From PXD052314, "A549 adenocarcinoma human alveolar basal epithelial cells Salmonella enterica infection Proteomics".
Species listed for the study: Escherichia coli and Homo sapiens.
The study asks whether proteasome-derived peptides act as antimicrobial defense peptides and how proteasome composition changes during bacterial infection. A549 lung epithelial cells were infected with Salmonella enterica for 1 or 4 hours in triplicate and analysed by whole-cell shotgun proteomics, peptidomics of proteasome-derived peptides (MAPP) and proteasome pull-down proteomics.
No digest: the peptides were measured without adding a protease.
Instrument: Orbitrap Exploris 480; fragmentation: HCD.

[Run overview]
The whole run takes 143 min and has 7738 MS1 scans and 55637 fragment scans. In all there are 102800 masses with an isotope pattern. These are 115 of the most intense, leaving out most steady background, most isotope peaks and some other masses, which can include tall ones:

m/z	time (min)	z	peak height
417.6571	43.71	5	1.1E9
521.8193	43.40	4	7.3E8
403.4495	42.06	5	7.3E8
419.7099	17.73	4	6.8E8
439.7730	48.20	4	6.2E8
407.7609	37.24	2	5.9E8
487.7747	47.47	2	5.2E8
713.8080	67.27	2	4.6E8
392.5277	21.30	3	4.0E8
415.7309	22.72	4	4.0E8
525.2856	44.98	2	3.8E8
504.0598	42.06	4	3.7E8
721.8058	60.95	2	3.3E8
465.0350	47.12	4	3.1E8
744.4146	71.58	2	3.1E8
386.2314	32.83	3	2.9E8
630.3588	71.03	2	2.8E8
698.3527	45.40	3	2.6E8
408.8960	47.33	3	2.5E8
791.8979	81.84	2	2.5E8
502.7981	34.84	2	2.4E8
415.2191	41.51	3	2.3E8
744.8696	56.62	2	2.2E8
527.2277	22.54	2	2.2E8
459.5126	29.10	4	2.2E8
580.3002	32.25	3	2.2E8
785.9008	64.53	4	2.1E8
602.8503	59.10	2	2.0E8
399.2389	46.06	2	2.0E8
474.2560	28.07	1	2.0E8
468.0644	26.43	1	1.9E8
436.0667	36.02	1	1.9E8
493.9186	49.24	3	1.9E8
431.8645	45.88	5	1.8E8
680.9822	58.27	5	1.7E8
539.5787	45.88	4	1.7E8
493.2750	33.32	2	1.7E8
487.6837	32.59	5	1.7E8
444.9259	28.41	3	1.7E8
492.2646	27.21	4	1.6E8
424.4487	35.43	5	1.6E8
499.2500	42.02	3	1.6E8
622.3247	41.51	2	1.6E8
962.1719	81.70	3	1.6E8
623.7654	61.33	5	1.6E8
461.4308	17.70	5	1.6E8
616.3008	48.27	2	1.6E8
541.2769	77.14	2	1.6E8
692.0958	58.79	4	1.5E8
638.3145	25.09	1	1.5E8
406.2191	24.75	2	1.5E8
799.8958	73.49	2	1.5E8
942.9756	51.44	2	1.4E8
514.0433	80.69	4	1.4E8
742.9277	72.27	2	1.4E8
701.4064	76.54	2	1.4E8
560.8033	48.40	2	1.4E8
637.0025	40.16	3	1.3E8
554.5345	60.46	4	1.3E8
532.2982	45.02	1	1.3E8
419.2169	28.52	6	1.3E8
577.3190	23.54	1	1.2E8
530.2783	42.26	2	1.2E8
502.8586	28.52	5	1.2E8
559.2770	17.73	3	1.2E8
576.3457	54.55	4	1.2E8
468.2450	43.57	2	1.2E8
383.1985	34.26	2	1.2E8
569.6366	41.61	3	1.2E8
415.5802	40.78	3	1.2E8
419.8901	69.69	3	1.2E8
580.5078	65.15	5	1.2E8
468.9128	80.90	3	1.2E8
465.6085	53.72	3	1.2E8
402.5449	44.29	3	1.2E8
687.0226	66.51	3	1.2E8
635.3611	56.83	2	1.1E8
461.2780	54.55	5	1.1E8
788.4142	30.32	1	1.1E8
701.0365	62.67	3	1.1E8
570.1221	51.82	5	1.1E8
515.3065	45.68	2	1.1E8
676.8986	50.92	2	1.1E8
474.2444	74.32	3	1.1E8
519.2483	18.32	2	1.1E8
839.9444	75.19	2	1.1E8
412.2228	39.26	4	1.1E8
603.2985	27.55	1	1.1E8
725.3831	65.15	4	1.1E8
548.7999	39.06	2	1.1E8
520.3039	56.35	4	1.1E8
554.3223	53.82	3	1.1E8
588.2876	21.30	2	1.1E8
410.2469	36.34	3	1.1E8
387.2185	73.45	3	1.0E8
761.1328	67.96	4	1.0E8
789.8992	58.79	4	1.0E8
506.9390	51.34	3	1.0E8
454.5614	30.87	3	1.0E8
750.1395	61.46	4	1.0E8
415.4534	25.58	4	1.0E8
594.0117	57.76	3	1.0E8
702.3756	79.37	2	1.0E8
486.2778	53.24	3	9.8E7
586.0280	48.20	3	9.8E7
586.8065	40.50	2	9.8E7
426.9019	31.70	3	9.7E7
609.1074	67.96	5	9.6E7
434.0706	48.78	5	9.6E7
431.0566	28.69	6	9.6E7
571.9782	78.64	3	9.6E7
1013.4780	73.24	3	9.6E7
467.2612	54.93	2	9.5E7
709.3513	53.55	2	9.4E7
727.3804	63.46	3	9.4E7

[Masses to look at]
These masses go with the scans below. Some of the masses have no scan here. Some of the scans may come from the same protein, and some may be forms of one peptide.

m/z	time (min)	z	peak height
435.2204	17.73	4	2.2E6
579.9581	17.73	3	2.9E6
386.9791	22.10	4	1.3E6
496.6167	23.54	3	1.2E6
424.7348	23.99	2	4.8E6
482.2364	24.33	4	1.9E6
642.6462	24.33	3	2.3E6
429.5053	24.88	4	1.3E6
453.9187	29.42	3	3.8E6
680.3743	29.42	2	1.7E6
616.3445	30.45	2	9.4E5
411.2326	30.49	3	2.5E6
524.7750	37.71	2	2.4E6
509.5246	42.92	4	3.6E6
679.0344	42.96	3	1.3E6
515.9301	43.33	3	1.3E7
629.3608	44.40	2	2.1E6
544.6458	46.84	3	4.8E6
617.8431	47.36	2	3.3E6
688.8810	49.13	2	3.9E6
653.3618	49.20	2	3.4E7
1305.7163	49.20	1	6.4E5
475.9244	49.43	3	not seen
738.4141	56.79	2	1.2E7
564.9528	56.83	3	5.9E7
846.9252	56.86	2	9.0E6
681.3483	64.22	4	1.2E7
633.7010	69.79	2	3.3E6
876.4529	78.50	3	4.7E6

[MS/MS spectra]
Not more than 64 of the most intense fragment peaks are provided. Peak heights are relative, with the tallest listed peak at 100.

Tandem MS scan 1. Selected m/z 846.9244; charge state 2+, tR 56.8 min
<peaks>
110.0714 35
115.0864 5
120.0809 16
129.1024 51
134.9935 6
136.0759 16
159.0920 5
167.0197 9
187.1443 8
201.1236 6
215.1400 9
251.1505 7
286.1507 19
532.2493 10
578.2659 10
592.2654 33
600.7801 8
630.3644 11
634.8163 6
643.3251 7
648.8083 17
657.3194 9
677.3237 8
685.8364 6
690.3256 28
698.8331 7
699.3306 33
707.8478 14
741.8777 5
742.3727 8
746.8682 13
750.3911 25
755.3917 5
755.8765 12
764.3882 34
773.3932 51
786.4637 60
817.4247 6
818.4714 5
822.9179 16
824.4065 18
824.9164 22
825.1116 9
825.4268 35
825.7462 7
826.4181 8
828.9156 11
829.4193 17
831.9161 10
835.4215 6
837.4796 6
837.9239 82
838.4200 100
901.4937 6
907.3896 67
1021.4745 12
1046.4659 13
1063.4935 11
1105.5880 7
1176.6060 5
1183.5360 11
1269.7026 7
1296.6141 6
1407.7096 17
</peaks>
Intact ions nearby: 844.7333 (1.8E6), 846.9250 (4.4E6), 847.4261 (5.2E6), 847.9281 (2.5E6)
Identified fragments:
ion	m/z
imm(H)	110.0714
imm(F)	120.0809
internal IT-CO	187.1443
internal IT	215.1400
internal HI	251.1505
b2	286.1507
b10++	532.2493
b11-NH3++	592.2654
b11++	600.7801
y5	630.3644
b12-NH3++	648.8083
b12++	657.3194
b13-H2O++	698.8331
b13-NH3++	699.3306
b13++	707.8478
b14-H2O++	755.3917
b14-NH3++	755.8765
b14++	764.3882
y14-H2O++	773.3932
y6	786.4637
prec-H2O++	837.9239
prec-NH3++	838.4200
y7	901.4937
b9	907.3896
b10-NH3	1046.4659
b10	1063.4935
y9	1105.5880
y10	1176.6060
b11-NH3	1183.5360
b12-NH3	1296.6141
y13	1407.7096
Call: [+42.0106]-SRGSSAGFDRHITIF [99%]
Source protein: Proteasome subunit alpha type-6 (PSMA6, P60900)

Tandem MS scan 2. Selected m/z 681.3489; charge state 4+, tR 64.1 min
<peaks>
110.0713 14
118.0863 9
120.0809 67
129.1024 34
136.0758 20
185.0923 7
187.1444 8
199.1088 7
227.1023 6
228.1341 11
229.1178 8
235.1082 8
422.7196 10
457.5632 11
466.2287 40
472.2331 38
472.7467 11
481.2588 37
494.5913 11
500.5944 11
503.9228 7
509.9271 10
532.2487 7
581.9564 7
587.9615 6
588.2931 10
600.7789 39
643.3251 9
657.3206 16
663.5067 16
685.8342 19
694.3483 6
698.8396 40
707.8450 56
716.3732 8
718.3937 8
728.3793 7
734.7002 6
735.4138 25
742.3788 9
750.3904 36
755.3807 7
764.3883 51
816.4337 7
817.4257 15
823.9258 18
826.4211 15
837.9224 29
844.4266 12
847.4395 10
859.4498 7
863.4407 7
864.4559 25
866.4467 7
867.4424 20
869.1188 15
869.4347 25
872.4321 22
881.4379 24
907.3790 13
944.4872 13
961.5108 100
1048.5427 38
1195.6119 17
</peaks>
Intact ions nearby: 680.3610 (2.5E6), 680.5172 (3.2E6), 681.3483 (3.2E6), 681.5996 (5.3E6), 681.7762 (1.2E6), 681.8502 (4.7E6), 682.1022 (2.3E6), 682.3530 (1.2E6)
Relative to scan 1, this peptide measures about 1029.53 Da heavier. The peaks in common include that scan's b10++, b11++, b12++, b13++ and b14++.
Identified fragments:
ion	m/z
imm(H)	110.0713
y1	118.0863
imm(F)	120.0809
imm(Y)	136.0758
internal SP	185.0923
internal PE-CO	199.1088
internal PE	227.1023
y2-H2O	228.1341
y2-NH3	229.1178
internal FS	235.1082
b13+++	472.2331
y8-NH3++	472.7467
y8++	481.2588
b14+++	509.9271
b10++	532.2487
b16+++	587.9615
b16+++ M+1	588.2931
b11++	600.7789
b12++	657.3206
b13-H2O++	698.8396
b13++	707.8450
internal PEGRLY	716.3732
y6-NH3	718.3937
y6	735.4138
b14-H2O++	755.3807
b14++	764.3883
b22+++	826.4211
b15++	837.9224
y7	864.4559
b16-H2O++	872.4321
b16++	881.4379
y8-NH3	944.4872
y8	961.5108
y9	1048.5427
y10	1195.6119
Call: [+42.0106]-SRGSSAGFDRHITIFSPEGRLYQV [99%]
Source protein: Proteasome subunit alpha type-6 (PSMA6, P60900)

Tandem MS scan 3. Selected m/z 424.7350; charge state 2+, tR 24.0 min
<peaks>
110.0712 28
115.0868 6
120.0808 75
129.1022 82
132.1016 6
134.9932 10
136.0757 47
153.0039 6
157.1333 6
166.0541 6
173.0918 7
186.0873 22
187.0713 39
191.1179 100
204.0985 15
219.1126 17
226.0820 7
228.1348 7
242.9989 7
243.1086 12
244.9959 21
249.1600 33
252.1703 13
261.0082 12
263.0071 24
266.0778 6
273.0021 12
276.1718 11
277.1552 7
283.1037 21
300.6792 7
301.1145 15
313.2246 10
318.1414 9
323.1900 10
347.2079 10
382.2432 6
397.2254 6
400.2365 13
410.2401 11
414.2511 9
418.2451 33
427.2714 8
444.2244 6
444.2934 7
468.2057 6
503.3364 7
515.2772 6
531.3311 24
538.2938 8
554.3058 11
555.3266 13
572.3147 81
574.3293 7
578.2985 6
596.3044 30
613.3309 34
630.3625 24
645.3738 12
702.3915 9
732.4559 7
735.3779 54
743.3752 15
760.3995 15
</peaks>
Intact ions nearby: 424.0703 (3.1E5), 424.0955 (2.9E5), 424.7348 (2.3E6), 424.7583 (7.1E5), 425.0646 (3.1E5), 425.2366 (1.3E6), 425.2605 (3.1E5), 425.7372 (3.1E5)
Identified fragments:
ion	m/z
imm(F)	120.0808
y2-H2O	186.0873
y2-NH3	187.0713
a2	191.1179
y2	204.0985
b2	219.1126
y3-NH3	301.1145
internal KAI	313.2246
y3	318.1414
b6++	323.1900
b3	347.2079
b4-H2O	400.2365
b4	418.2451
a5	503.3364
b5	531.3311
y6-NH3	613.3309
y6	630.3625
b6	645.3738
y7-NH3	760.3995
Call: AFKAINQG [98%]
Source protein: Proteasome subunit alpha type-6 (PSMA6, P60900)

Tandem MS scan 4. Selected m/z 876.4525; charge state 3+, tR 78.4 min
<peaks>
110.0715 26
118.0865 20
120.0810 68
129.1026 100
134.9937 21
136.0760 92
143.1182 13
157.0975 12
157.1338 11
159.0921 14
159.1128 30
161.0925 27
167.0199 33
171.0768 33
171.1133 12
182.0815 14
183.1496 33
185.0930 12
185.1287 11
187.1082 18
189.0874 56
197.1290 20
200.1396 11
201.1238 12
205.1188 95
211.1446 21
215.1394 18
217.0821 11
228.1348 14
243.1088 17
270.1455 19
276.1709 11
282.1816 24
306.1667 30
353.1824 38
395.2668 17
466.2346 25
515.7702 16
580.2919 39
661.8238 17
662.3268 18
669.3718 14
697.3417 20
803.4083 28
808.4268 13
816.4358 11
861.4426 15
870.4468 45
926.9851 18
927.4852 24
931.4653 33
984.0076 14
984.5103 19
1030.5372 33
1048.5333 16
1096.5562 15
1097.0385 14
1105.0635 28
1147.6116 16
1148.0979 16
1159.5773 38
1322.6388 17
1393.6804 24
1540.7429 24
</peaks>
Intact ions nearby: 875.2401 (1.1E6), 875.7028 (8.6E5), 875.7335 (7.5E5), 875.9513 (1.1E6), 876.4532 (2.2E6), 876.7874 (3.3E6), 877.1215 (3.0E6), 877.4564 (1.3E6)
Identified fragments:
ion	m/z
y1	118.0865
imm(F)	120.0810
imm(Y)	136.0760
internal GL-CO	143.1182
a2	157.0975
internal AI-CO	157.1338
internal TS-CO	161.0925
internal TS-H2O	171.0768
internal GL	171.1133
b2	185.0930
internal AI	185.1287
y2-H2O	187.1082
internal TS	189.0874
internal LT-H2O	197.1290
internal KA	200.1396
y2	205.1188
internal LT	215.1394
internal QV	228.1348
internal NQ	243.1088
internal FK	276.1709
y3	306.1667
b8++	466.2346
b9++	515.7702
b10++	580.2919
b11++	661.8238
b11++ M+1	662.3268
b12++	697.3417
b7	803.4083
b15-H2O++	861.4426
b15++	870.4468
b16++	926.9851
b16++ M+1	927.4852
b8	931.4653
b17++	984.0076
b17++ M+1	984.5103
b9	1030.5372
b20++	1105.0635
b10	1159.5773
b11	1322.6388
b12	1393.6804
b13	1540.7429
Call: SPEGRLYQVEYAFKAINQGGLTSV [99%]
Source protein: Proteasome subunit alpha type-6 (PSMA6, P60900)

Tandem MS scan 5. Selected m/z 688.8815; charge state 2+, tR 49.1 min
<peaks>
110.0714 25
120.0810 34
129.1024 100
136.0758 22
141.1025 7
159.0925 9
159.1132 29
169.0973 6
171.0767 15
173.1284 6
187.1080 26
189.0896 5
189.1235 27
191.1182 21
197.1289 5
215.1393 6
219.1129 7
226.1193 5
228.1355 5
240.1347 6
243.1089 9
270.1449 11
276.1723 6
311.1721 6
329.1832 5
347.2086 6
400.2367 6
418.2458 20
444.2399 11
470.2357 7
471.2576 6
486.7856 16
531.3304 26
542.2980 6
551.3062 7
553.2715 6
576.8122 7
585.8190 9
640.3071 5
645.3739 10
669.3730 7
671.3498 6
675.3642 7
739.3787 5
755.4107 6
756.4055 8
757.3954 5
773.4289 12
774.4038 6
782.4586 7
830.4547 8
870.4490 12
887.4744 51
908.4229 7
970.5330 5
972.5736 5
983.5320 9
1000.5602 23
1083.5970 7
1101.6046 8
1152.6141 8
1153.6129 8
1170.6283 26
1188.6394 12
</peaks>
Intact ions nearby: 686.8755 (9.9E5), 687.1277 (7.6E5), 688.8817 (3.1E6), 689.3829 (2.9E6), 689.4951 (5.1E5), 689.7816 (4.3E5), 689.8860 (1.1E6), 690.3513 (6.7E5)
Compared with scan 3, this peptide measures about 528.29 Da heavier. Recurring here: scan 3's b2, b3, b4, b5 and b6.
Identified fragments:
ion	m/z
imm(F)	120.0810
internal SV-CO	159.1132
internal SV-H2O	169.0973
internal SV	187.1080
y2	189.1235
a2	191.1182
internal LT-H2O	197.1289
internal LT	215.1393
b2	219.1129
internal IN	228.1355
internal NQ	243.1089
internal FK	276.1723
internal GGLT	329.1832
b3	347.2086
b4-H2O	400.2367
b4	418.2458
b9++	444.2399
b5	531.3304
b11-H2O++	542.2980
b11++	551.3062
b12-H2O++	585.8190
b6	645.3739
b7-NH3	756.4055
b7	773.4289
b8	830.4547
b9-NH3	870.4490
b9	887.4744
b10-NH3	983.5320
b10	1000.5602
b11-H2O	1083.5970
b11	1101.6046
b12-H2O	1170.6283
b12	1188.6394
Call: AFKAINQGGLTSVA [99%]
Source protein: Proteasome subunit alpha type-6 (PSMA6, P60900)

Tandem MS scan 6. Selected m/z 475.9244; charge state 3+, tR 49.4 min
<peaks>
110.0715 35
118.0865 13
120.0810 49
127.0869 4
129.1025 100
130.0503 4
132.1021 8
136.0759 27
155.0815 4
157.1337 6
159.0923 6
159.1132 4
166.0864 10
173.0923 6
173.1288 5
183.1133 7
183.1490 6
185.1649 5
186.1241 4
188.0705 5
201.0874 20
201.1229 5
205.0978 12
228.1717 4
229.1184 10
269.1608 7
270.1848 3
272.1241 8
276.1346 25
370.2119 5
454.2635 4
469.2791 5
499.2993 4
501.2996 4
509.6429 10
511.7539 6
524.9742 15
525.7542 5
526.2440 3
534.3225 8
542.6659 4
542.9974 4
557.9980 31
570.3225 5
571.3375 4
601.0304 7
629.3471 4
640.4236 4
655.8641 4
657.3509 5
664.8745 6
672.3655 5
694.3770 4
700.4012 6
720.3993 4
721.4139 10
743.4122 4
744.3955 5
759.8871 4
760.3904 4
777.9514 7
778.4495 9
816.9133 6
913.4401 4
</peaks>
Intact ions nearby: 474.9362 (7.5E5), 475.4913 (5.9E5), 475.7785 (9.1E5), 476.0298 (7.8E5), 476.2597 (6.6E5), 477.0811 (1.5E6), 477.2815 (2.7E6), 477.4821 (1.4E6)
Identified fragments:
ion	m/z
imm(H)	110.0715
y1	132.1021
y2	269.1608
y3	370.2119
b4	454.2635
y4	469.2791
y5	570.3225
y12-H2O++	655.8641
y6	657.3509
y7	744.3955
Call: PDKLLDSSTVTHL [90%]
Source protein: Proteasome subunit alpha type-6 (PSMA6, P60900)

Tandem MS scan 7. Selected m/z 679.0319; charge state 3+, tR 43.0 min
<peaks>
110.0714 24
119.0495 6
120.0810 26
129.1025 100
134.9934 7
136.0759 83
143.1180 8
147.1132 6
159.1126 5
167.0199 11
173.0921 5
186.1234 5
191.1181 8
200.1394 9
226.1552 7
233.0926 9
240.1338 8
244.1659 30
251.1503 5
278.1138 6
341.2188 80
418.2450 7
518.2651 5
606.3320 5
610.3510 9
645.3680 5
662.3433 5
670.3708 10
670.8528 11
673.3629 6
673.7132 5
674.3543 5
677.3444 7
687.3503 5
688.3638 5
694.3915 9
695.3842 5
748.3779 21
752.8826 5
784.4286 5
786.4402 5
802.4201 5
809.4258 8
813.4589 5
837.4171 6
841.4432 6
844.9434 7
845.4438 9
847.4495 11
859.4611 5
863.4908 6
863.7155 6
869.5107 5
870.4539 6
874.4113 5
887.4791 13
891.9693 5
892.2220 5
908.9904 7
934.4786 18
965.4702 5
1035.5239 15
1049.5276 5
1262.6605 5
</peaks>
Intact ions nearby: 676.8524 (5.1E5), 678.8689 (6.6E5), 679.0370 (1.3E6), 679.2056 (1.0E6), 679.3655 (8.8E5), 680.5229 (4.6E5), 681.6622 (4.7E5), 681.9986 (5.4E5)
Against scan 5, this peptide measures about 658.33 Da heavier. Shared peaks include scan 5's b4, b6 and b9. Moved by the same mass: that scan's y2 to 847.4495 (y8 here).
Identified fragments:
ion	m/z
imm(F)	120.0810
a2	191.1181
b4	418.2450
y10++	518.2651
y18+++	606.3320
b6	645.3680
prec-NH3+++	673.3629
y6	677.3444
y14-NH3++	687.3503
y7	748.3779
y15++	752.8826
y16++	809.4258
y17++	844.9434
y17++ M+1	845.4438
y8	847.4495
b9-NH3	870.4539
b9	887.4791
y18++	908.9904
y9	934.4786
y10	1035.5239
y13	1262.6605
Call: AFKAINQGGLTSVAVRGKDC [99%]
Source protein: Proteasome subunit alpha type-6 (PSMA6, P60900)

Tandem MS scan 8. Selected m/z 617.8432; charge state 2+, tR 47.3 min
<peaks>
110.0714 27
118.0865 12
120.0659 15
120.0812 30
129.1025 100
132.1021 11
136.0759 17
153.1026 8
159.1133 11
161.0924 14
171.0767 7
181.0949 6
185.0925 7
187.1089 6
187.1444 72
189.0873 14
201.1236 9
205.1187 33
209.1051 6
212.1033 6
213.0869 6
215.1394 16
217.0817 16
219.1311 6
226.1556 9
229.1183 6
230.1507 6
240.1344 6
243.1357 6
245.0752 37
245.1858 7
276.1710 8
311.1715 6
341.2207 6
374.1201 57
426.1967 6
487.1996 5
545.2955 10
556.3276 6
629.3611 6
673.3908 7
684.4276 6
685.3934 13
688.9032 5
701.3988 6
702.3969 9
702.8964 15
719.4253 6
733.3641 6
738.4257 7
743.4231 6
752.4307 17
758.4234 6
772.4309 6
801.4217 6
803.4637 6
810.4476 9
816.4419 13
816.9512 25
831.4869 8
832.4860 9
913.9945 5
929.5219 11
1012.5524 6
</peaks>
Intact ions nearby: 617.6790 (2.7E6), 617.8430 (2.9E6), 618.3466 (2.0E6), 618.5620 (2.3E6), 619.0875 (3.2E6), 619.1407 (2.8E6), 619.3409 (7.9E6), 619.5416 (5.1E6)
Identified fragments:
ion	m/z
y1	118.0865
imm(F)	120.0812
y2-H2O	187.1089
y2	205.1187
b2	276.1710
b5-H2O	556.3276
b6	702.3969
b8	816.4419
b9	929.5219
b10-H2O	1012.5524
Call: FKAINQGGLTSV [98%]
Source protein: Proteasome subunit alpha type-6 (PSMA6, P60900)

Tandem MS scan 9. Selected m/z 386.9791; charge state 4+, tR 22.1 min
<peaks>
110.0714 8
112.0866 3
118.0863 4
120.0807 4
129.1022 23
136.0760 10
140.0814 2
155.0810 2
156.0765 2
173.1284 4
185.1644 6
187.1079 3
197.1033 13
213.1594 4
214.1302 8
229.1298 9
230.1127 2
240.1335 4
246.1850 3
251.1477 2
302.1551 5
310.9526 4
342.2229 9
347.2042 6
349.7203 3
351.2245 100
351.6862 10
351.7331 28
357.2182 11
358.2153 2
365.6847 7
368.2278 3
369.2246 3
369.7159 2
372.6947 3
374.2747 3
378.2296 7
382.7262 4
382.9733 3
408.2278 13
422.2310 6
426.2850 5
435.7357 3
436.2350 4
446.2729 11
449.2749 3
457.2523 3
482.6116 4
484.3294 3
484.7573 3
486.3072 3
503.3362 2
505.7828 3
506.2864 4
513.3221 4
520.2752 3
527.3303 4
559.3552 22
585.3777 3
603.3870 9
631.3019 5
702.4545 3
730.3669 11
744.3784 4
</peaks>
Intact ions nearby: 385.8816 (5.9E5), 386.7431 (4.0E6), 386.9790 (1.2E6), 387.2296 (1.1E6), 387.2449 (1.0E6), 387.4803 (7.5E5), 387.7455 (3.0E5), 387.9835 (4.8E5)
Identified fragments:
ion	m/z
imm(R-NH3)	112.0866
y1	118.0863
b2-NH3	197.1033
b2	214.1302
b4++	229.1298
y2	246.1850
b3	342.2229
y6++	351.7331
b7++	365.6847
y3	374.2747
prec-NH3++++	382.7262
prec-NH3++++ M+1	382.9733
b8++	422.2310
b4	457.2523
internal TQKK	486.3072
y5-H2O	585.3777
y5	603.3870
b6	631.3019
y6	702.4545
b7	730.3669
Call: RGKDCAVIVTQKKV [99%]
Source protein: Proteasome subunit alpha type-6 (PSMA6, P60900)

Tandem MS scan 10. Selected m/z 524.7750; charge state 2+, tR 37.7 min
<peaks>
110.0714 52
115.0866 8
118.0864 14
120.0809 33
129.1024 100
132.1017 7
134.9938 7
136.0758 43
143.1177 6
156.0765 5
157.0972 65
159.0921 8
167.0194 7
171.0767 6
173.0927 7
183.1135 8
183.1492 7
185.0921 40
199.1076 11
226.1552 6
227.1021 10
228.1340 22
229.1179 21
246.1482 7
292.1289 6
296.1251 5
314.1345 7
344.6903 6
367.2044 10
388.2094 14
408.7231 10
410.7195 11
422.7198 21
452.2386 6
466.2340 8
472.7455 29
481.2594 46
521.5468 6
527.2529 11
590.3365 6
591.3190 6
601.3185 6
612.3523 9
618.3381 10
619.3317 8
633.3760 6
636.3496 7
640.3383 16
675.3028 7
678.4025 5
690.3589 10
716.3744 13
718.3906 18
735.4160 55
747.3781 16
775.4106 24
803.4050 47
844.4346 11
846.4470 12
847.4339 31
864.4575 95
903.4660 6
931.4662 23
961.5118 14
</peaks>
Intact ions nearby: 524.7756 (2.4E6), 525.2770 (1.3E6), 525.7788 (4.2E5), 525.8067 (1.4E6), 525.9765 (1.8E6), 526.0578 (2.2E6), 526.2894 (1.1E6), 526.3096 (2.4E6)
Against scan 4, this peptide measures about 1578.80 Da lighter. Recurring here: scan 4's b2, b7, b8, b8++ and y1.
Identified fragments:
ion	m/z
y1	118.0864
imm(Y)	136.0758
a2	157.0972
b2	185.0921
internal PE-CO	199.1076
internal PE	227.1021
y2-H2O	228.1340
y2-NH3	229.1179
y2	246.1482
internal YQ	292.1289
b3-H2O	296.1251
b3	314.1345
b8++	466.2340
y8-NH3++	472.7455
y8++	481.2594
b5	527.2529
b6	640.3383
internal PEGRLY	716.3744
y6-NH3	718.3906
y6	735.4160
a7	775.4106
b7	803.4050
y7-H2O	846.4470
y7-NH3	847.4339
y7	864.4575
a8	903.4660
b8	931.4662
y8	961.5118
Call: SPEGRLYQV [99%]
Source protein: Proteasome subunit alpha type-6 (PSMA6, P60900) (or a close relative)

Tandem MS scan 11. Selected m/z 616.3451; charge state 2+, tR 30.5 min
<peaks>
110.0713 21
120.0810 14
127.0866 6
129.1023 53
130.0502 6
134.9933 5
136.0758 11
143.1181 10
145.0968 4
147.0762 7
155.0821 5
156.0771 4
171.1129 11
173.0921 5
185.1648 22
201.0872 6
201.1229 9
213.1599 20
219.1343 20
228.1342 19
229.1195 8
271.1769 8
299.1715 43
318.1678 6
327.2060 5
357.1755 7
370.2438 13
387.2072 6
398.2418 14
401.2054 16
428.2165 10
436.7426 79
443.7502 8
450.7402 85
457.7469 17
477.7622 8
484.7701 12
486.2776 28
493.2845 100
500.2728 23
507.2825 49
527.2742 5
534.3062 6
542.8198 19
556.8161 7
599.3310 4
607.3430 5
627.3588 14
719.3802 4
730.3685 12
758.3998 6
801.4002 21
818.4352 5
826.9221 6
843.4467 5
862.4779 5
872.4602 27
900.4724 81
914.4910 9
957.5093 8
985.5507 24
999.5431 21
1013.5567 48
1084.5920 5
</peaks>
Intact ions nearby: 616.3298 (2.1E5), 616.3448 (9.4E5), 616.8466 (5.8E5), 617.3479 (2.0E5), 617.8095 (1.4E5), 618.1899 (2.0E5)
Identified fragments:
ion	m/z
a2	143.1181
b2	171.1129
y2-H2O	201.1229
y2	219.1343
b7-NH3++	357.1755
internal CAVI	387.2072
b8++	401.2054
b9++	450.7402
b10++	507.2825
b11++	556.8161
prec-H2O++	607.3430
b6	627.3588
b7	730.3685
b8	801.4002
b9	900.4724
b10	1013.5567
Call: AVRGKDCAVIVT [95%]
Source protein: Proteasome subunit alpha type-6 (PSMA6, P60900)

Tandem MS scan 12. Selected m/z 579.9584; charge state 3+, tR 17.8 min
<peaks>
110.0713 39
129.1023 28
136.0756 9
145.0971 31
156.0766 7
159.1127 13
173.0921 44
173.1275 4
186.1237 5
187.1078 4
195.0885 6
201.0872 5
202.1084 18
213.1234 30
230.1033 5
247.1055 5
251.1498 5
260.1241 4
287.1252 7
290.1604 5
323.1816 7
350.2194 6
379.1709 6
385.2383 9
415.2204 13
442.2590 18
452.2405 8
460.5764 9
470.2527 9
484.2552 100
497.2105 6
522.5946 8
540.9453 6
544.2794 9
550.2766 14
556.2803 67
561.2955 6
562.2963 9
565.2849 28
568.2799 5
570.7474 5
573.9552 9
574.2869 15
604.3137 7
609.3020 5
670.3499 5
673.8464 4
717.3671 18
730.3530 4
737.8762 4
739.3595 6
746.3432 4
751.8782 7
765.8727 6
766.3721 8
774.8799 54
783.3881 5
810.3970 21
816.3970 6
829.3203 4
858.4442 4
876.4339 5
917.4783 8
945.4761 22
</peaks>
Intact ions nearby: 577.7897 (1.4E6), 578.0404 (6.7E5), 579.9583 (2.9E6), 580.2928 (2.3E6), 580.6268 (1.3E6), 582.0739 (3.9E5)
Identified fragments:
ion	m/z
imm(Y)	136.0756
a2	145.0971
b2	173.0921
y2-H2O	201.0872
a3	260.1241
y12+++	484.2552
y13+++	522.5946
b10-H2O++	556.2803
b10++	565.2849
prec-H2O+++	573.9552
prec-NH3+++	574.2869
y10++	604.3137
y5	609.3020
b12-NH3++	670.3499
y11-NH3++	673.8464
y12-NH3++	717.3671
b7	746.3432
b13-NH3++	751.8782
y13-NH3++	774.8799
y13++	783.3881
y14-NH3++	810.3970
b14-NH3++	816.3970
y7-NH3	876.4339
Call: TADSRSQVQRARYEA [90%]
Source protein: Proteasome subunit alpha type-6 (PSMA6, P60900)

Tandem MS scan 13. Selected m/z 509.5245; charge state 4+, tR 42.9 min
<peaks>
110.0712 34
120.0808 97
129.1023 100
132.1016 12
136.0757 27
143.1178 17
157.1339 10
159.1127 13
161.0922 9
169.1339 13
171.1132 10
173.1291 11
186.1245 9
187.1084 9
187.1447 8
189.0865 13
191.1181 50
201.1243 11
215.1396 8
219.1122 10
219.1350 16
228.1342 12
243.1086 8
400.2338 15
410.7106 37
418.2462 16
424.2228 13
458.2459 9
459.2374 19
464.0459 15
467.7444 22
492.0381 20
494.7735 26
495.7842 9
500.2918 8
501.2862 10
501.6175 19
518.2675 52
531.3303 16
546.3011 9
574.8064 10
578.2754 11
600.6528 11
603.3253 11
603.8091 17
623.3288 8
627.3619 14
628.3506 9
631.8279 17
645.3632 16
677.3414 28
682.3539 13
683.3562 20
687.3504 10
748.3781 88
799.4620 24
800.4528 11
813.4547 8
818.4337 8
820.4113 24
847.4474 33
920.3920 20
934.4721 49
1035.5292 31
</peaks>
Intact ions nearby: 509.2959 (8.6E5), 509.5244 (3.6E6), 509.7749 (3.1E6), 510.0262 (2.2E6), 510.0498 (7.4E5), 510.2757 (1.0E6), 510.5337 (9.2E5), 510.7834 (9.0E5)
Same neutral mass as scan 7, at another charge and at about the same time. Shared peaks include scan 7's b4, b6, y6, y7, y8, y9, y10 and y10++.
Identified fragments:
ion	m/z
imm(F)	120.0808
internal GL-CO	143.1178
internal SV-CO	159.1127
internal TS-CO	161.0922
internal GL	171.1132
internal GK	186.1245
internal SV	187.1084
internal LT-CO	187.1447
internal TS	189.0865
a2	191.1181
internal LT	215.1396
b2	219.1122
internal IN	228.1342
internal NQ	243.1086
b4-H2O	400.2338
b4	418.2462
y8++	424.2228
y9-NH3++	459.2374
y9++	467.7444
y10++	518.2675
b5	531.3303
y11++	574.8064
y5	578.2754
y12++	603.3253
y13-NH3++	623.3288
b6-H2O	627.3619
b6-NH3	628.3506
y13++	631.8279
b6	645.3632
y6	677.3414
y14-NH3++	687.3504
y7	748.3781
y8	847.4474
y9	934.4721
y10	1035.5292
Call: AFKAINQGGLTSVAVRGKDC [99%]
Source protein: Proteasome subunit alpha type-6 (PSMA6, P60900)

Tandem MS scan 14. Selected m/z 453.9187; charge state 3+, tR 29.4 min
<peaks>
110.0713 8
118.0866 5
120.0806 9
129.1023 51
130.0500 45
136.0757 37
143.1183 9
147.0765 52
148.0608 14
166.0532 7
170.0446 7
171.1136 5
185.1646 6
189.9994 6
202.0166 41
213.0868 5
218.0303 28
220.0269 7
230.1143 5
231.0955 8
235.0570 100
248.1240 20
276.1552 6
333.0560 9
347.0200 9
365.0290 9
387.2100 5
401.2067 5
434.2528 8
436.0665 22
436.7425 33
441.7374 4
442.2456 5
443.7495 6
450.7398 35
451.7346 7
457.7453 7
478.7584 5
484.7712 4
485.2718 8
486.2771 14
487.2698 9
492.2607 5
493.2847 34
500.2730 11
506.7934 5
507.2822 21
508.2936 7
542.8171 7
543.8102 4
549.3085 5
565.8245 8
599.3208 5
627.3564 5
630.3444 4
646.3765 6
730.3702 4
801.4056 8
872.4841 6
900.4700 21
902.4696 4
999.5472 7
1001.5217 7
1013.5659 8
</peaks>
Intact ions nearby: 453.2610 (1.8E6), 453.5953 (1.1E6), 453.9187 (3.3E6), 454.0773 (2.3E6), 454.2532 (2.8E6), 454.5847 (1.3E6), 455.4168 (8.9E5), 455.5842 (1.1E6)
Compared with scan 11, this peptide measures about 128.06 Da heavier. Shared peaks include that scan's b6, b7, b8, b8++, b9, b9++, b10 and b10++.
Identified fragments:
ion	m/z
y1-NH3	130.0500
a2	143.1183
y1	147.0765
b2	171.1136
y2-H2O	230.1143
y2-NH3	231.0955
y2	248.1240
b8++	401.2067
b9-H2O++	441.7374
b9++	450.7398
b10++	507.2822
b6	627.3564
b7	730.3702
b8	801.4056
a9	872.4841
b9	900.4700
b10	1013.5659
Call: AVRGKDCAVIVTQ [99%]
Source protein: Proteasome subunit alpha type-6 (PSMA6, P60900)

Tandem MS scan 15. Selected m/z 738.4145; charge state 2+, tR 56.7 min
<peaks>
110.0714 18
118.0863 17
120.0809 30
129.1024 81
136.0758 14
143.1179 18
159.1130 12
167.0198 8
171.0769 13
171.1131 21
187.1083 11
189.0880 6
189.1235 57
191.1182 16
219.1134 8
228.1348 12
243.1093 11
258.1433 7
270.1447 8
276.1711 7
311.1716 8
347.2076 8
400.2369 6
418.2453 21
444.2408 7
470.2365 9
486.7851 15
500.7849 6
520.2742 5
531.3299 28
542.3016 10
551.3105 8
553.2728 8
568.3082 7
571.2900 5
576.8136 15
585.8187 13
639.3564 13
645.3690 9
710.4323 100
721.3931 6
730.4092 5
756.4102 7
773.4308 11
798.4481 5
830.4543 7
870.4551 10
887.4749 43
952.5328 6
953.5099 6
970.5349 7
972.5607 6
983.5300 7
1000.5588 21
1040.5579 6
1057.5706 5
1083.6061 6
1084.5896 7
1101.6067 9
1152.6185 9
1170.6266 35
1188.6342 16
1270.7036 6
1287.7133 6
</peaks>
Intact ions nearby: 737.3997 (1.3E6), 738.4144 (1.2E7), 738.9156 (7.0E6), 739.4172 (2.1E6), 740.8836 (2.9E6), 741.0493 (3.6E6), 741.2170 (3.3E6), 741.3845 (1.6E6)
Compared with scan 5, the neutral mass is about 99.07 Da heavier. The peaks in common include scan 5's b7, b8, b9, b9++, b10, b11, b11++ and b12.
Identified fragments:
ion	m/z
y1	118.0863
imm(F)	120.0809
internal SV-CO	159.1130
internal TS-H2O	171.0769
y2-H2O	171.1131
internal SV	187.1083
internal TS	189.0880
y2	189.1235
a2	191.1182
b2	219.1134
internal IN	228.1348
internal NQ	243.1093
internal SVA	258.1433
internal FK	276.1711
b3	347.2076
b4-H2O	400.2369
b4	418.2453
b9++	444.2408
b10++	500.7849
b5	531.3299
b11-H2O++	542.3016
b11++	551.3105
b12-H2O++	585.8187
b6	645.3690
b7-NH3	756.4102
b7	773.4308
b8	830.4543
b9-NH3	870.4551
b9	887.4749
a10	972.5607
b10-NH3	983.5300
b10	1000.5588
b11-H2O	1083.6061
b11-NH3	1084.5896
b11	1101.6067
b12-H2O	1170.6266
b12	1188.6342
b13	1287.7133
Call: AFKAINQGGLTSVAV [99%]
Source protein: Proteasome subunit alpha type-6 (PSMA6, P60900)

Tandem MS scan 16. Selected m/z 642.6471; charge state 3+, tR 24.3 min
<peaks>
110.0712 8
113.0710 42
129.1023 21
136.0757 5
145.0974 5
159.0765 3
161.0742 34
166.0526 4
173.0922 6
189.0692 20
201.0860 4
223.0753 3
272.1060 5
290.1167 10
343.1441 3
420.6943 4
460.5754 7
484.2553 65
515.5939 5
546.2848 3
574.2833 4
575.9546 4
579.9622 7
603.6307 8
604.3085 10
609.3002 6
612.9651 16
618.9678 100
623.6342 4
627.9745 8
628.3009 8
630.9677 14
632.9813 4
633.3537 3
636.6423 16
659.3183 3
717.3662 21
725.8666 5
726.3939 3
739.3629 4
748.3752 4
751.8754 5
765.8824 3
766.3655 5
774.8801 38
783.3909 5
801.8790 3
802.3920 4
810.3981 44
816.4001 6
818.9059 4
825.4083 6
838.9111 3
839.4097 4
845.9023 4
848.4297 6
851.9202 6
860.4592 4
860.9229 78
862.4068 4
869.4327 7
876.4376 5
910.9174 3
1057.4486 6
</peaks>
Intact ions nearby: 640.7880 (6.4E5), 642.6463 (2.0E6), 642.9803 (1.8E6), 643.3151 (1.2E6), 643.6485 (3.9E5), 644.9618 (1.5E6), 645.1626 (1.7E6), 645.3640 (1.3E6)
Compared with scan 12, this peptide measures about 188.07 Da heavier. Shared peaks include scan 12's y5, y10++ and y13++. Moved by the same mass, divided by the ion's charge: that scan's b10++ to 659.3183 (b12++ here).
Identified fragments:
ion	m/z
imm(Y)	136.0757
internal TA-CO	145.0974
a2	161.0742
internal TA	173.0922
b2	189.0692
y2-H2O	201.0860
b3-H2O	272.1060
b3	290.1167
b4-H2O	343.1441
y10++	604.3085
y5	609.3002
y16+++	623.6342
prec-H2O+++	636.6423
b12++	659.3183
y12-NH3++	717.3662
y12++	725.8666
y6-NH3	748.3752
y13-NH3++	774.8801
y13++	783.3909
y14-NH3++	810.3981
y14++	818.9059
b15-NH3++	845.9023
y15-NH3++	860.9229
y15++	869.4327
y7-NH3	876.4376
Call: GMTADSRSQVQRARYEA [90%]
Source protein: Proteasome subunit alpha type-6 (PSMA6, P60900)

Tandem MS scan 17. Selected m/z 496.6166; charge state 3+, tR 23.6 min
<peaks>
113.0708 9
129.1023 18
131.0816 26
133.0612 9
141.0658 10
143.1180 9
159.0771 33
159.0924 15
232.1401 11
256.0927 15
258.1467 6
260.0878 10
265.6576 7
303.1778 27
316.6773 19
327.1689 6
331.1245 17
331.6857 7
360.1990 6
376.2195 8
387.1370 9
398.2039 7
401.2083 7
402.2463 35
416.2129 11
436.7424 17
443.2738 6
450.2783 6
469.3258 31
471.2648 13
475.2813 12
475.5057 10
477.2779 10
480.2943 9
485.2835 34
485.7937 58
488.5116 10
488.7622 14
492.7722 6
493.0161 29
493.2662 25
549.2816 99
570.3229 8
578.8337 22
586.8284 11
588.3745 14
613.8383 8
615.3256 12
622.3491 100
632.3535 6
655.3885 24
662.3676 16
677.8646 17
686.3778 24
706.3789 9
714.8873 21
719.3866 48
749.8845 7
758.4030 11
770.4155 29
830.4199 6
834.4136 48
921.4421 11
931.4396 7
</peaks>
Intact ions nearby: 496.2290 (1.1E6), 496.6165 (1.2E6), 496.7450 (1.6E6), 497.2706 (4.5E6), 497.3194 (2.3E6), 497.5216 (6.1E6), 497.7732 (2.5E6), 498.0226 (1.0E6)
Identified fragments:
ion	m/z
y1-H2O	129.1023
a2	143.1180
y2-NH3	258.1467
y3	376.2195
b8++	401.2083
y4	475.2813
y9++	488.7622
y5	588.3745
b13-H2O++	662.3676
Call: AVRGKDCAVIVTQK [90%]
Source protein: Proteasome subunit alpha type-6 (PSMA6, P60900)
Probable second peptide in the scan: ASDGIM[+15.9949]VARG (2+), giving b2 159.0771, y2 232.1401, y3 303.1778, b4 331.1245, y4 402.2463, y5 549.2816, y7 719.3866, y8 834.4136

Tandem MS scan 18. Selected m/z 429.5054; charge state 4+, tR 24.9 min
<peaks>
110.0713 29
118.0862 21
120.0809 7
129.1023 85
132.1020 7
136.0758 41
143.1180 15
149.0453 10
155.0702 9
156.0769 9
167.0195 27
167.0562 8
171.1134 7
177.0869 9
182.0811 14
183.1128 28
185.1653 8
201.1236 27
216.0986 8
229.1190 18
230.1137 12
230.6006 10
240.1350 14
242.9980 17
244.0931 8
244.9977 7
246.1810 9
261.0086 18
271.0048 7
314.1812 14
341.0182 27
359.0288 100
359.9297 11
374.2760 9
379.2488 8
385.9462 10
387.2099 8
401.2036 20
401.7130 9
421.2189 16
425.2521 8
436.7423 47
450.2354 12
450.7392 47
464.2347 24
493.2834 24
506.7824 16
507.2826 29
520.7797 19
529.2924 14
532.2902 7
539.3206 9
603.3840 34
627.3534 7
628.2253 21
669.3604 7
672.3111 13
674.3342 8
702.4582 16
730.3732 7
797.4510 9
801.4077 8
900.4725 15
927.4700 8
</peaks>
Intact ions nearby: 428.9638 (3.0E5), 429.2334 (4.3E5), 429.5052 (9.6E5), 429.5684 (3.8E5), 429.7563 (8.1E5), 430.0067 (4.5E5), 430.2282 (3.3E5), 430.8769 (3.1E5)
Compared with scan 9, the neutral mass is about 170.11 Da heavier. Recurring here: that scan's y1, y2, y3, y5 and y6. Moved by the same mass, divided by the ion's charge: scan 9's b4 to 627.3534 (b6 here), b4++ to 314.1812 (b6++ here), b6 to 801.4077 (b8 here), b7 to 900.4725 (b9 here), b7++ to 450.7392 (b9++ here).
Identified fragments:
ion	m/z
y1	118.0862
a2	143.1180
b2	171.1134
y2	246.1810
b6++	314.1812
y3	374.2760
b8++	401.2036
prec-NH3++++	425.2521
b9++	450.7392
b10++	507.2826
y5	603.3840
b6	627.3534
y6	702.4582
b7	730.3732
b8	801.4077
b9	900.4725
Call: AVRGKDCAVIVTQKKV [99%]
Source protein: Proteasome subunit alpha type-6 (PSMA6, P60900)

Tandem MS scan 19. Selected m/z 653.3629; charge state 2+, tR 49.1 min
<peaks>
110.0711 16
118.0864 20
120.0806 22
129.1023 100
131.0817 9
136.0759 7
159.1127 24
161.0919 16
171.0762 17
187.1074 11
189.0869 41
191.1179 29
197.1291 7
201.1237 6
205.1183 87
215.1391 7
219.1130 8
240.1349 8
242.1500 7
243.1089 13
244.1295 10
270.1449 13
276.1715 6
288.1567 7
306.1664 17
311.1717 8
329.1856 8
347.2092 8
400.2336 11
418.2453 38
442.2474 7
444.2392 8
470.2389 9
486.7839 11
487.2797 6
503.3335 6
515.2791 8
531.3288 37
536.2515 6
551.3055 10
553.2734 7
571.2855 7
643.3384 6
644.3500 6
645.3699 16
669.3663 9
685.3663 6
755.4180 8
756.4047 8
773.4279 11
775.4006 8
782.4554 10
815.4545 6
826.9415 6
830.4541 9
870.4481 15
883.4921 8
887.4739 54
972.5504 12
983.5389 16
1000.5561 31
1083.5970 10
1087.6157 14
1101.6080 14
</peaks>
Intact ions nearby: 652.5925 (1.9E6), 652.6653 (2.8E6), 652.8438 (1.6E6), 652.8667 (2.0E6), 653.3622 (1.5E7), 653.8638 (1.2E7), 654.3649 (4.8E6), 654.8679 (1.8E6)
Against scan 5, the neutral mass is about 71.04 Da lighter. Recurring here: scan 5's b6, b7, b8, b9, b9++, b10, b11 and b11++. Shifted by that mass: that scan's y2 to 118.0864 (y1 here).
Identified fragments:
ion	m/z
y1	118.0864
imm(F)	120.0806
internal TS-CO	161.0919
internal TS-H2O	171.0762
y2-H2O	187.1074
internal TS	189.0869
a2	191.1179
internal LT-H2O	197.1291
y2	205.1183
internal LT	215.1391
b2	219.1130
internal NQ	243.1089
internal FK	276.1715
y3-H2O	288.1567
y3	306.1664
b3	347.2092
b4-H2O	400.2336
b4	418.2453
b9++	444.2392
a5	503.3335
y6-H2O	515.2791
b5	531.3288
b11++	551.3055
y7-H2O	643.3384
prec-H2O++	644.3500
b6	645.3699
b7-H2O	755.4180
b7-NH3	756.4047
b7	773.4279
y8	775.4006
b8	830.4541
b9-NH3	870.4481
b9	887.4739
b10-NH3	983.5389
b10	1000.5561
b11-H2O	1083.5970
y11	1087.6157
b11	1101.6080
Call: AFKAINQGGLTSV [99%]
Source protein: Proteasome subunit alpha type-6 (PSMA6, P60900)

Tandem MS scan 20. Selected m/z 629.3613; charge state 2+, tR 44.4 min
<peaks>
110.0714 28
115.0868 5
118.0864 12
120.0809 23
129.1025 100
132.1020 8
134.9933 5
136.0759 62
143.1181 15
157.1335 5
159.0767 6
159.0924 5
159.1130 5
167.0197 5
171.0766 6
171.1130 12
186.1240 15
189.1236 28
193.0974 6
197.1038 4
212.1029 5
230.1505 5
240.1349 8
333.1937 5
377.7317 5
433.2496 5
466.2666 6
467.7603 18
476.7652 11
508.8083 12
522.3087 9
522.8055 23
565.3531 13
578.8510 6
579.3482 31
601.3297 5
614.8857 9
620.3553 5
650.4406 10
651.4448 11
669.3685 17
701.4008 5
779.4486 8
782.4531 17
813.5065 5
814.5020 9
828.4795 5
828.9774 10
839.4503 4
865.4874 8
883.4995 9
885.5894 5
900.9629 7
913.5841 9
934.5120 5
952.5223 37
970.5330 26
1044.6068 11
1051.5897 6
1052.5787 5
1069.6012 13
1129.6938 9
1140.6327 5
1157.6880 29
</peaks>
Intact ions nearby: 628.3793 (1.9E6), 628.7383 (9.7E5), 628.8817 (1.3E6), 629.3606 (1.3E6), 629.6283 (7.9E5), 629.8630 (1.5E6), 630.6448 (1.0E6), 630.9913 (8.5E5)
Against scan 15, this peptide measures about 218.11 Da lighter. Recurring here: that scan's y1 and y2. Shifted by that mass: that scan's b9 to 669.3685 (b7 here), b10 to 782.4531 (b8 here), b11 to 883.4995 (b9 here), b12 to 970.5330 (b10 here), b13 to 1069.6012 (b11 here).
Identified fragments:
ion	m/z
y1	118.0864
y2-H2O	171.1130
y2	189.1236
b9-H2O++	433.2496
b10-H2O++	476.7652
prec-H2O++	620.3553
b7	669.3685
b8	782.4531
b9-H2O	865.4874
b9	883.4995
b10-H2O	952.5223
b10	970.5330
b11-H2O	1051.5897
b11-NH3	1052.5787
b11	1069.6012
b12	1140.6327
Call: KAINQGGLTSVAV [99%]
Source protein: Proteasome subunit alpha type-6 (PSMA6, P60900)

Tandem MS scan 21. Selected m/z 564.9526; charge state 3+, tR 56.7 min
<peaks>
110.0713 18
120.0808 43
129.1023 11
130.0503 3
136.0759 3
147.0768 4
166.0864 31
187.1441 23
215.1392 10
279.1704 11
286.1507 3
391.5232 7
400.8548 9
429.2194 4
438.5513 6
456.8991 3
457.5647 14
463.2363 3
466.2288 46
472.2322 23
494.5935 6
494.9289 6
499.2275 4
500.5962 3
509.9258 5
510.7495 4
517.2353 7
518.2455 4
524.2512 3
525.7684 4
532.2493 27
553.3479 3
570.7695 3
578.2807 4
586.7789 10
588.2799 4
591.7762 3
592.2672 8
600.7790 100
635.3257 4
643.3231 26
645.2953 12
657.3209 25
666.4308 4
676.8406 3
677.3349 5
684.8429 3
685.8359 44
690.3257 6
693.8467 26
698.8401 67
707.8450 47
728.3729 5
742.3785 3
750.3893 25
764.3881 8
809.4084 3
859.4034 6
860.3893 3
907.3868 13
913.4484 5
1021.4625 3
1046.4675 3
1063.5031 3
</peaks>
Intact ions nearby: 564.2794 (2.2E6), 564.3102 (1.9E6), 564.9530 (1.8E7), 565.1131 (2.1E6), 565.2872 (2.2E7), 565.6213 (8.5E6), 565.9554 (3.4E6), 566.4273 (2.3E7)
The same neutral mass as scan 1, at another charge and at about the same time. Recurring here: scan 1's b2, b9, b10++, b11++, b12++, b13++ and b14++.
Identified fragments:
ion	m/z
imm(H)	110.0713
imm(F)	120.0808
b1	130.0503
y1	166.0864
internal IT-CO	187.1441
internal IT	215.1392
y2	279.1704
b2	286.1507
b5-H2O	499.2275
b5	517.2353
b10++	532.2493
b6	588.2799
b11-H2O++	591.7762
b11-NH3++	592.2672
b11++	600.7790
b7	645.2953
b12++	657.3209
b13-H2O++	698.8401
b13++	707.8450
b14++	764.3881
b9	907.3868
b10-NH3	1046.4675
Call: [+42.0106]-SRGSSAGFDRHITIF [99%]
Source protein: Proteasome subunit alpha type-6 (PSMA6, P60900)

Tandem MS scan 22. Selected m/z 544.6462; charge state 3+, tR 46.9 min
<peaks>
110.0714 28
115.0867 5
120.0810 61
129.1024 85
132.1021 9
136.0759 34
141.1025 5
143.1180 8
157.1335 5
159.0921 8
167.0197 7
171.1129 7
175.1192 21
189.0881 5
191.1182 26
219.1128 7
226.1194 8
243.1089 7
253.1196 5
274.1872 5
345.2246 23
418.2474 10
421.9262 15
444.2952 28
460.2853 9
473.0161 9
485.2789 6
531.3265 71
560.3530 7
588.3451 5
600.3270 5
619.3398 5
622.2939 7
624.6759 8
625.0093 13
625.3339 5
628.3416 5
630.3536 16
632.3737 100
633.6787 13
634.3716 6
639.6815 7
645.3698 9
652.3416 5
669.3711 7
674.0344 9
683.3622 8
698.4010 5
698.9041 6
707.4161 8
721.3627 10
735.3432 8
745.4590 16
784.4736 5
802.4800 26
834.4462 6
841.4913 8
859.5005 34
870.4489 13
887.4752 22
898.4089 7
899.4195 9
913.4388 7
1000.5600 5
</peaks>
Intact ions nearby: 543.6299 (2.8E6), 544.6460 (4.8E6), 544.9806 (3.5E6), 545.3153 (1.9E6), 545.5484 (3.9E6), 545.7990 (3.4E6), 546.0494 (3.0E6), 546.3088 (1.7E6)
Against scan 15, this peptide measures about 156.10 Da heavier. Shared peaks include scan 15's b2, b4, b5, b6, b9 and b10. Shifted by that mass: that scan's y1 to 274.1872 (y2 here), y2 to 345.2246 (y3 here).
Identified fragments:
ion	m/z
imm(F)	120.0810
internal GL-CO	143.1180
internal GL	171.1129
y1	175.1192
internal TS	189.0881
a2	191.1182
b2	219.1128
internal NQ	243.1089
y2	274.1872
y3	345.2246
b4	418.2474
y4	444.2952
y10-H2O++	485.2789
b5	531.3265
b6-NH3	628.3416
y6	632.3737
b6	645.3698
y14-H2O++	698.4010
y14-NH3++	698.9041
y14++	707.4161
y7	745.4590
y8-H2O	784.4736
y8	802.4800
y9-H2O	841.4913
y9	859.5005
b9-NH3	870.4489
b9	887.4752
b10	1000.5600
Call: AFKAINQGGLTSVAVR [99%]
Source protein: Proteasome subunit alpha type-6 (PSMA6, P60900)

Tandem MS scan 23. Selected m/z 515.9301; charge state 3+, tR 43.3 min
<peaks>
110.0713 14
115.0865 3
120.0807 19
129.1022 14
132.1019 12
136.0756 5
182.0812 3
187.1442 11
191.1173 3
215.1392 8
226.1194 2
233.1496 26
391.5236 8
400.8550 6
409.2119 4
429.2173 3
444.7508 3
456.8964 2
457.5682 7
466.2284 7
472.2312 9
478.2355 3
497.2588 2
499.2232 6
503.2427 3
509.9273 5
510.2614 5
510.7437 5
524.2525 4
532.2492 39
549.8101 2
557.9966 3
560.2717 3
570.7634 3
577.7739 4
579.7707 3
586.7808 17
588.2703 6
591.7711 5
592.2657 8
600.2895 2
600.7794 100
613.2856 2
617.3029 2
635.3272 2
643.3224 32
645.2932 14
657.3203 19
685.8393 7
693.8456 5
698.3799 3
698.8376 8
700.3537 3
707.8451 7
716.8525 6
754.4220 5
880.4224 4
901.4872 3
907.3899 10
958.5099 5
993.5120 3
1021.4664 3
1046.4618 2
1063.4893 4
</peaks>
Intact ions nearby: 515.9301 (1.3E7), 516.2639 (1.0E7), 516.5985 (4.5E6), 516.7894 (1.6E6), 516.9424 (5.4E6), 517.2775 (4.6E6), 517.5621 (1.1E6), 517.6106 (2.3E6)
Relative to scan 1, this peptide measures about 147.07 Da lighter. Shared peaks include that scan's b9, b10, b10++, b11++, b12++ and b13++. Shifted by that mass: scan 1's y7 to 754.4220 (y6 here), y9 to 958.5099 (y8 here).
Identified fragments:
ion	m/z
imm(H)	110.0713
imm(F)	120.0807
y1	132.1019
y2-H2O	215.1392
y2	233.1496
b5-H2O	499.2232
prec-H2O+++	509.9273
prec-H2O+++ M+1	510.2614
b10++	532.2492
b6	588.2703
b11-H2O++	591.7711
b11-NH3++	592.2657
b11++	600.7794
a7	617.3029
b7	645.2932
b12++	657.3203
b13-H2O++	698.8376
y13-NH3++	700.3537
b13++	707.8451
y6	754.4220
y7	901.4872
b9	907.3899
y8	958.5099
b10-NH3	1046.4618
b10	1063.4893
Call: [+42.0106]-SRGSSAGFDRHITI [99%]
Source protein: Proteasome subunit alpha type-6 (PSMA6, P60900)

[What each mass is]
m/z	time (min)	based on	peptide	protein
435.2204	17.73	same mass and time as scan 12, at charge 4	TADSRSQVQRARYEA	PSMA6
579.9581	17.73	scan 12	TADSRSQVQRARYEA	PSMA6
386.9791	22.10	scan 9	RGKDCAVIVTQKKV	PSMA6
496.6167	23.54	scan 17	AVRGKDCAVIVTQK	PSMA6
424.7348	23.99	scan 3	AFKAINQG	PSMA6
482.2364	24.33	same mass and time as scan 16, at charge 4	GMTADSRSQVQRARYEA	PSMA6
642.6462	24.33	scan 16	GMTADSRSQVQRARYEA	PSMA6
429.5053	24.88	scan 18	AVRGKDCAVIVTQKKV	PSMA6
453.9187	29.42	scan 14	AVRGKDCAVIVTQ	PSMA6
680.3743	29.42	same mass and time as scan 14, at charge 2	AVRGKDCAVIVTQ	PSMA6
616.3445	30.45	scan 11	AVRGKDCAVIVT	PSMA6
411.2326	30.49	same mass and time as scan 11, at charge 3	AVRGKDCAVIVT	PSMA6
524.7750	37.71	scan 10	SPEGRLYQV	PSMA6 (or a close relative)
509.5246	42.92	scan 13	AFKAINQGGLTSVAVRGKDC	PSMA6
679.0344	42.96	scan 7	AFKAINQGGLTSVAVRGKDC	PSMA6
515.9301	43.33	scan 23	[+42.0106]-SRGSSAGFDRHITI	PSMA6
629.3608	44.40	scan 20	KAINQGGLTSVAV	PSMA6
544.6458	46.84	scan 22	AFKAINQGGLTSVAVR	PSMA6
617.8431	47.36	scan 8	FKAINQGGLTSV	PSMA6
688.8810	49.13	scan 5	AFKAINQGGLTSVA	PSMA6
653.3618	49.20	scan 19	AFKAINQGGLTSV	PSMA6
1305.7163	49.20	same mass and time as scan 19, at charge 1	AFKAINQGGLTSV	PSMA6
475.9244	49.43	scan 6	PDKLLDSSTVTHL	PSMA6
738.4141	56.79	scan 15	AFKAINQGGLTSVAV	PSMA6
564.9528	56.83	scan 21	[+42.0106]-SRGSSAGFDRHITIF	PSMA6
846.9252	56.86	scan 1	[+42.0106]-SRGSSAGFDRHITIF	PSMA6
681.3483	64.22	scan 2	[+42.0106]-SRGSSAGFDRHITIFSPEGRLYQV	PSMA6
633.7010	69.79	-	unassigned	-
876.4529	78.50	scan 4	SPEGRLYQVEYAFKAINQGGLTSV	PSMA6

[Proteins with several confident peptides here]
- Scans 1, 2, 3, 4, 5, 6, 7, 8, 9, 10, 11, 12, 13, 14, 15, 16, 17, 18, 19, 20, 21, 22 and 23: 21 peptides of Proteasome subunit alpha type-6 (PSMA6, P60900). These scans cover residues 2-69 and 82-98 of its 246 residues. 1 of the peptides could also come from a close relative.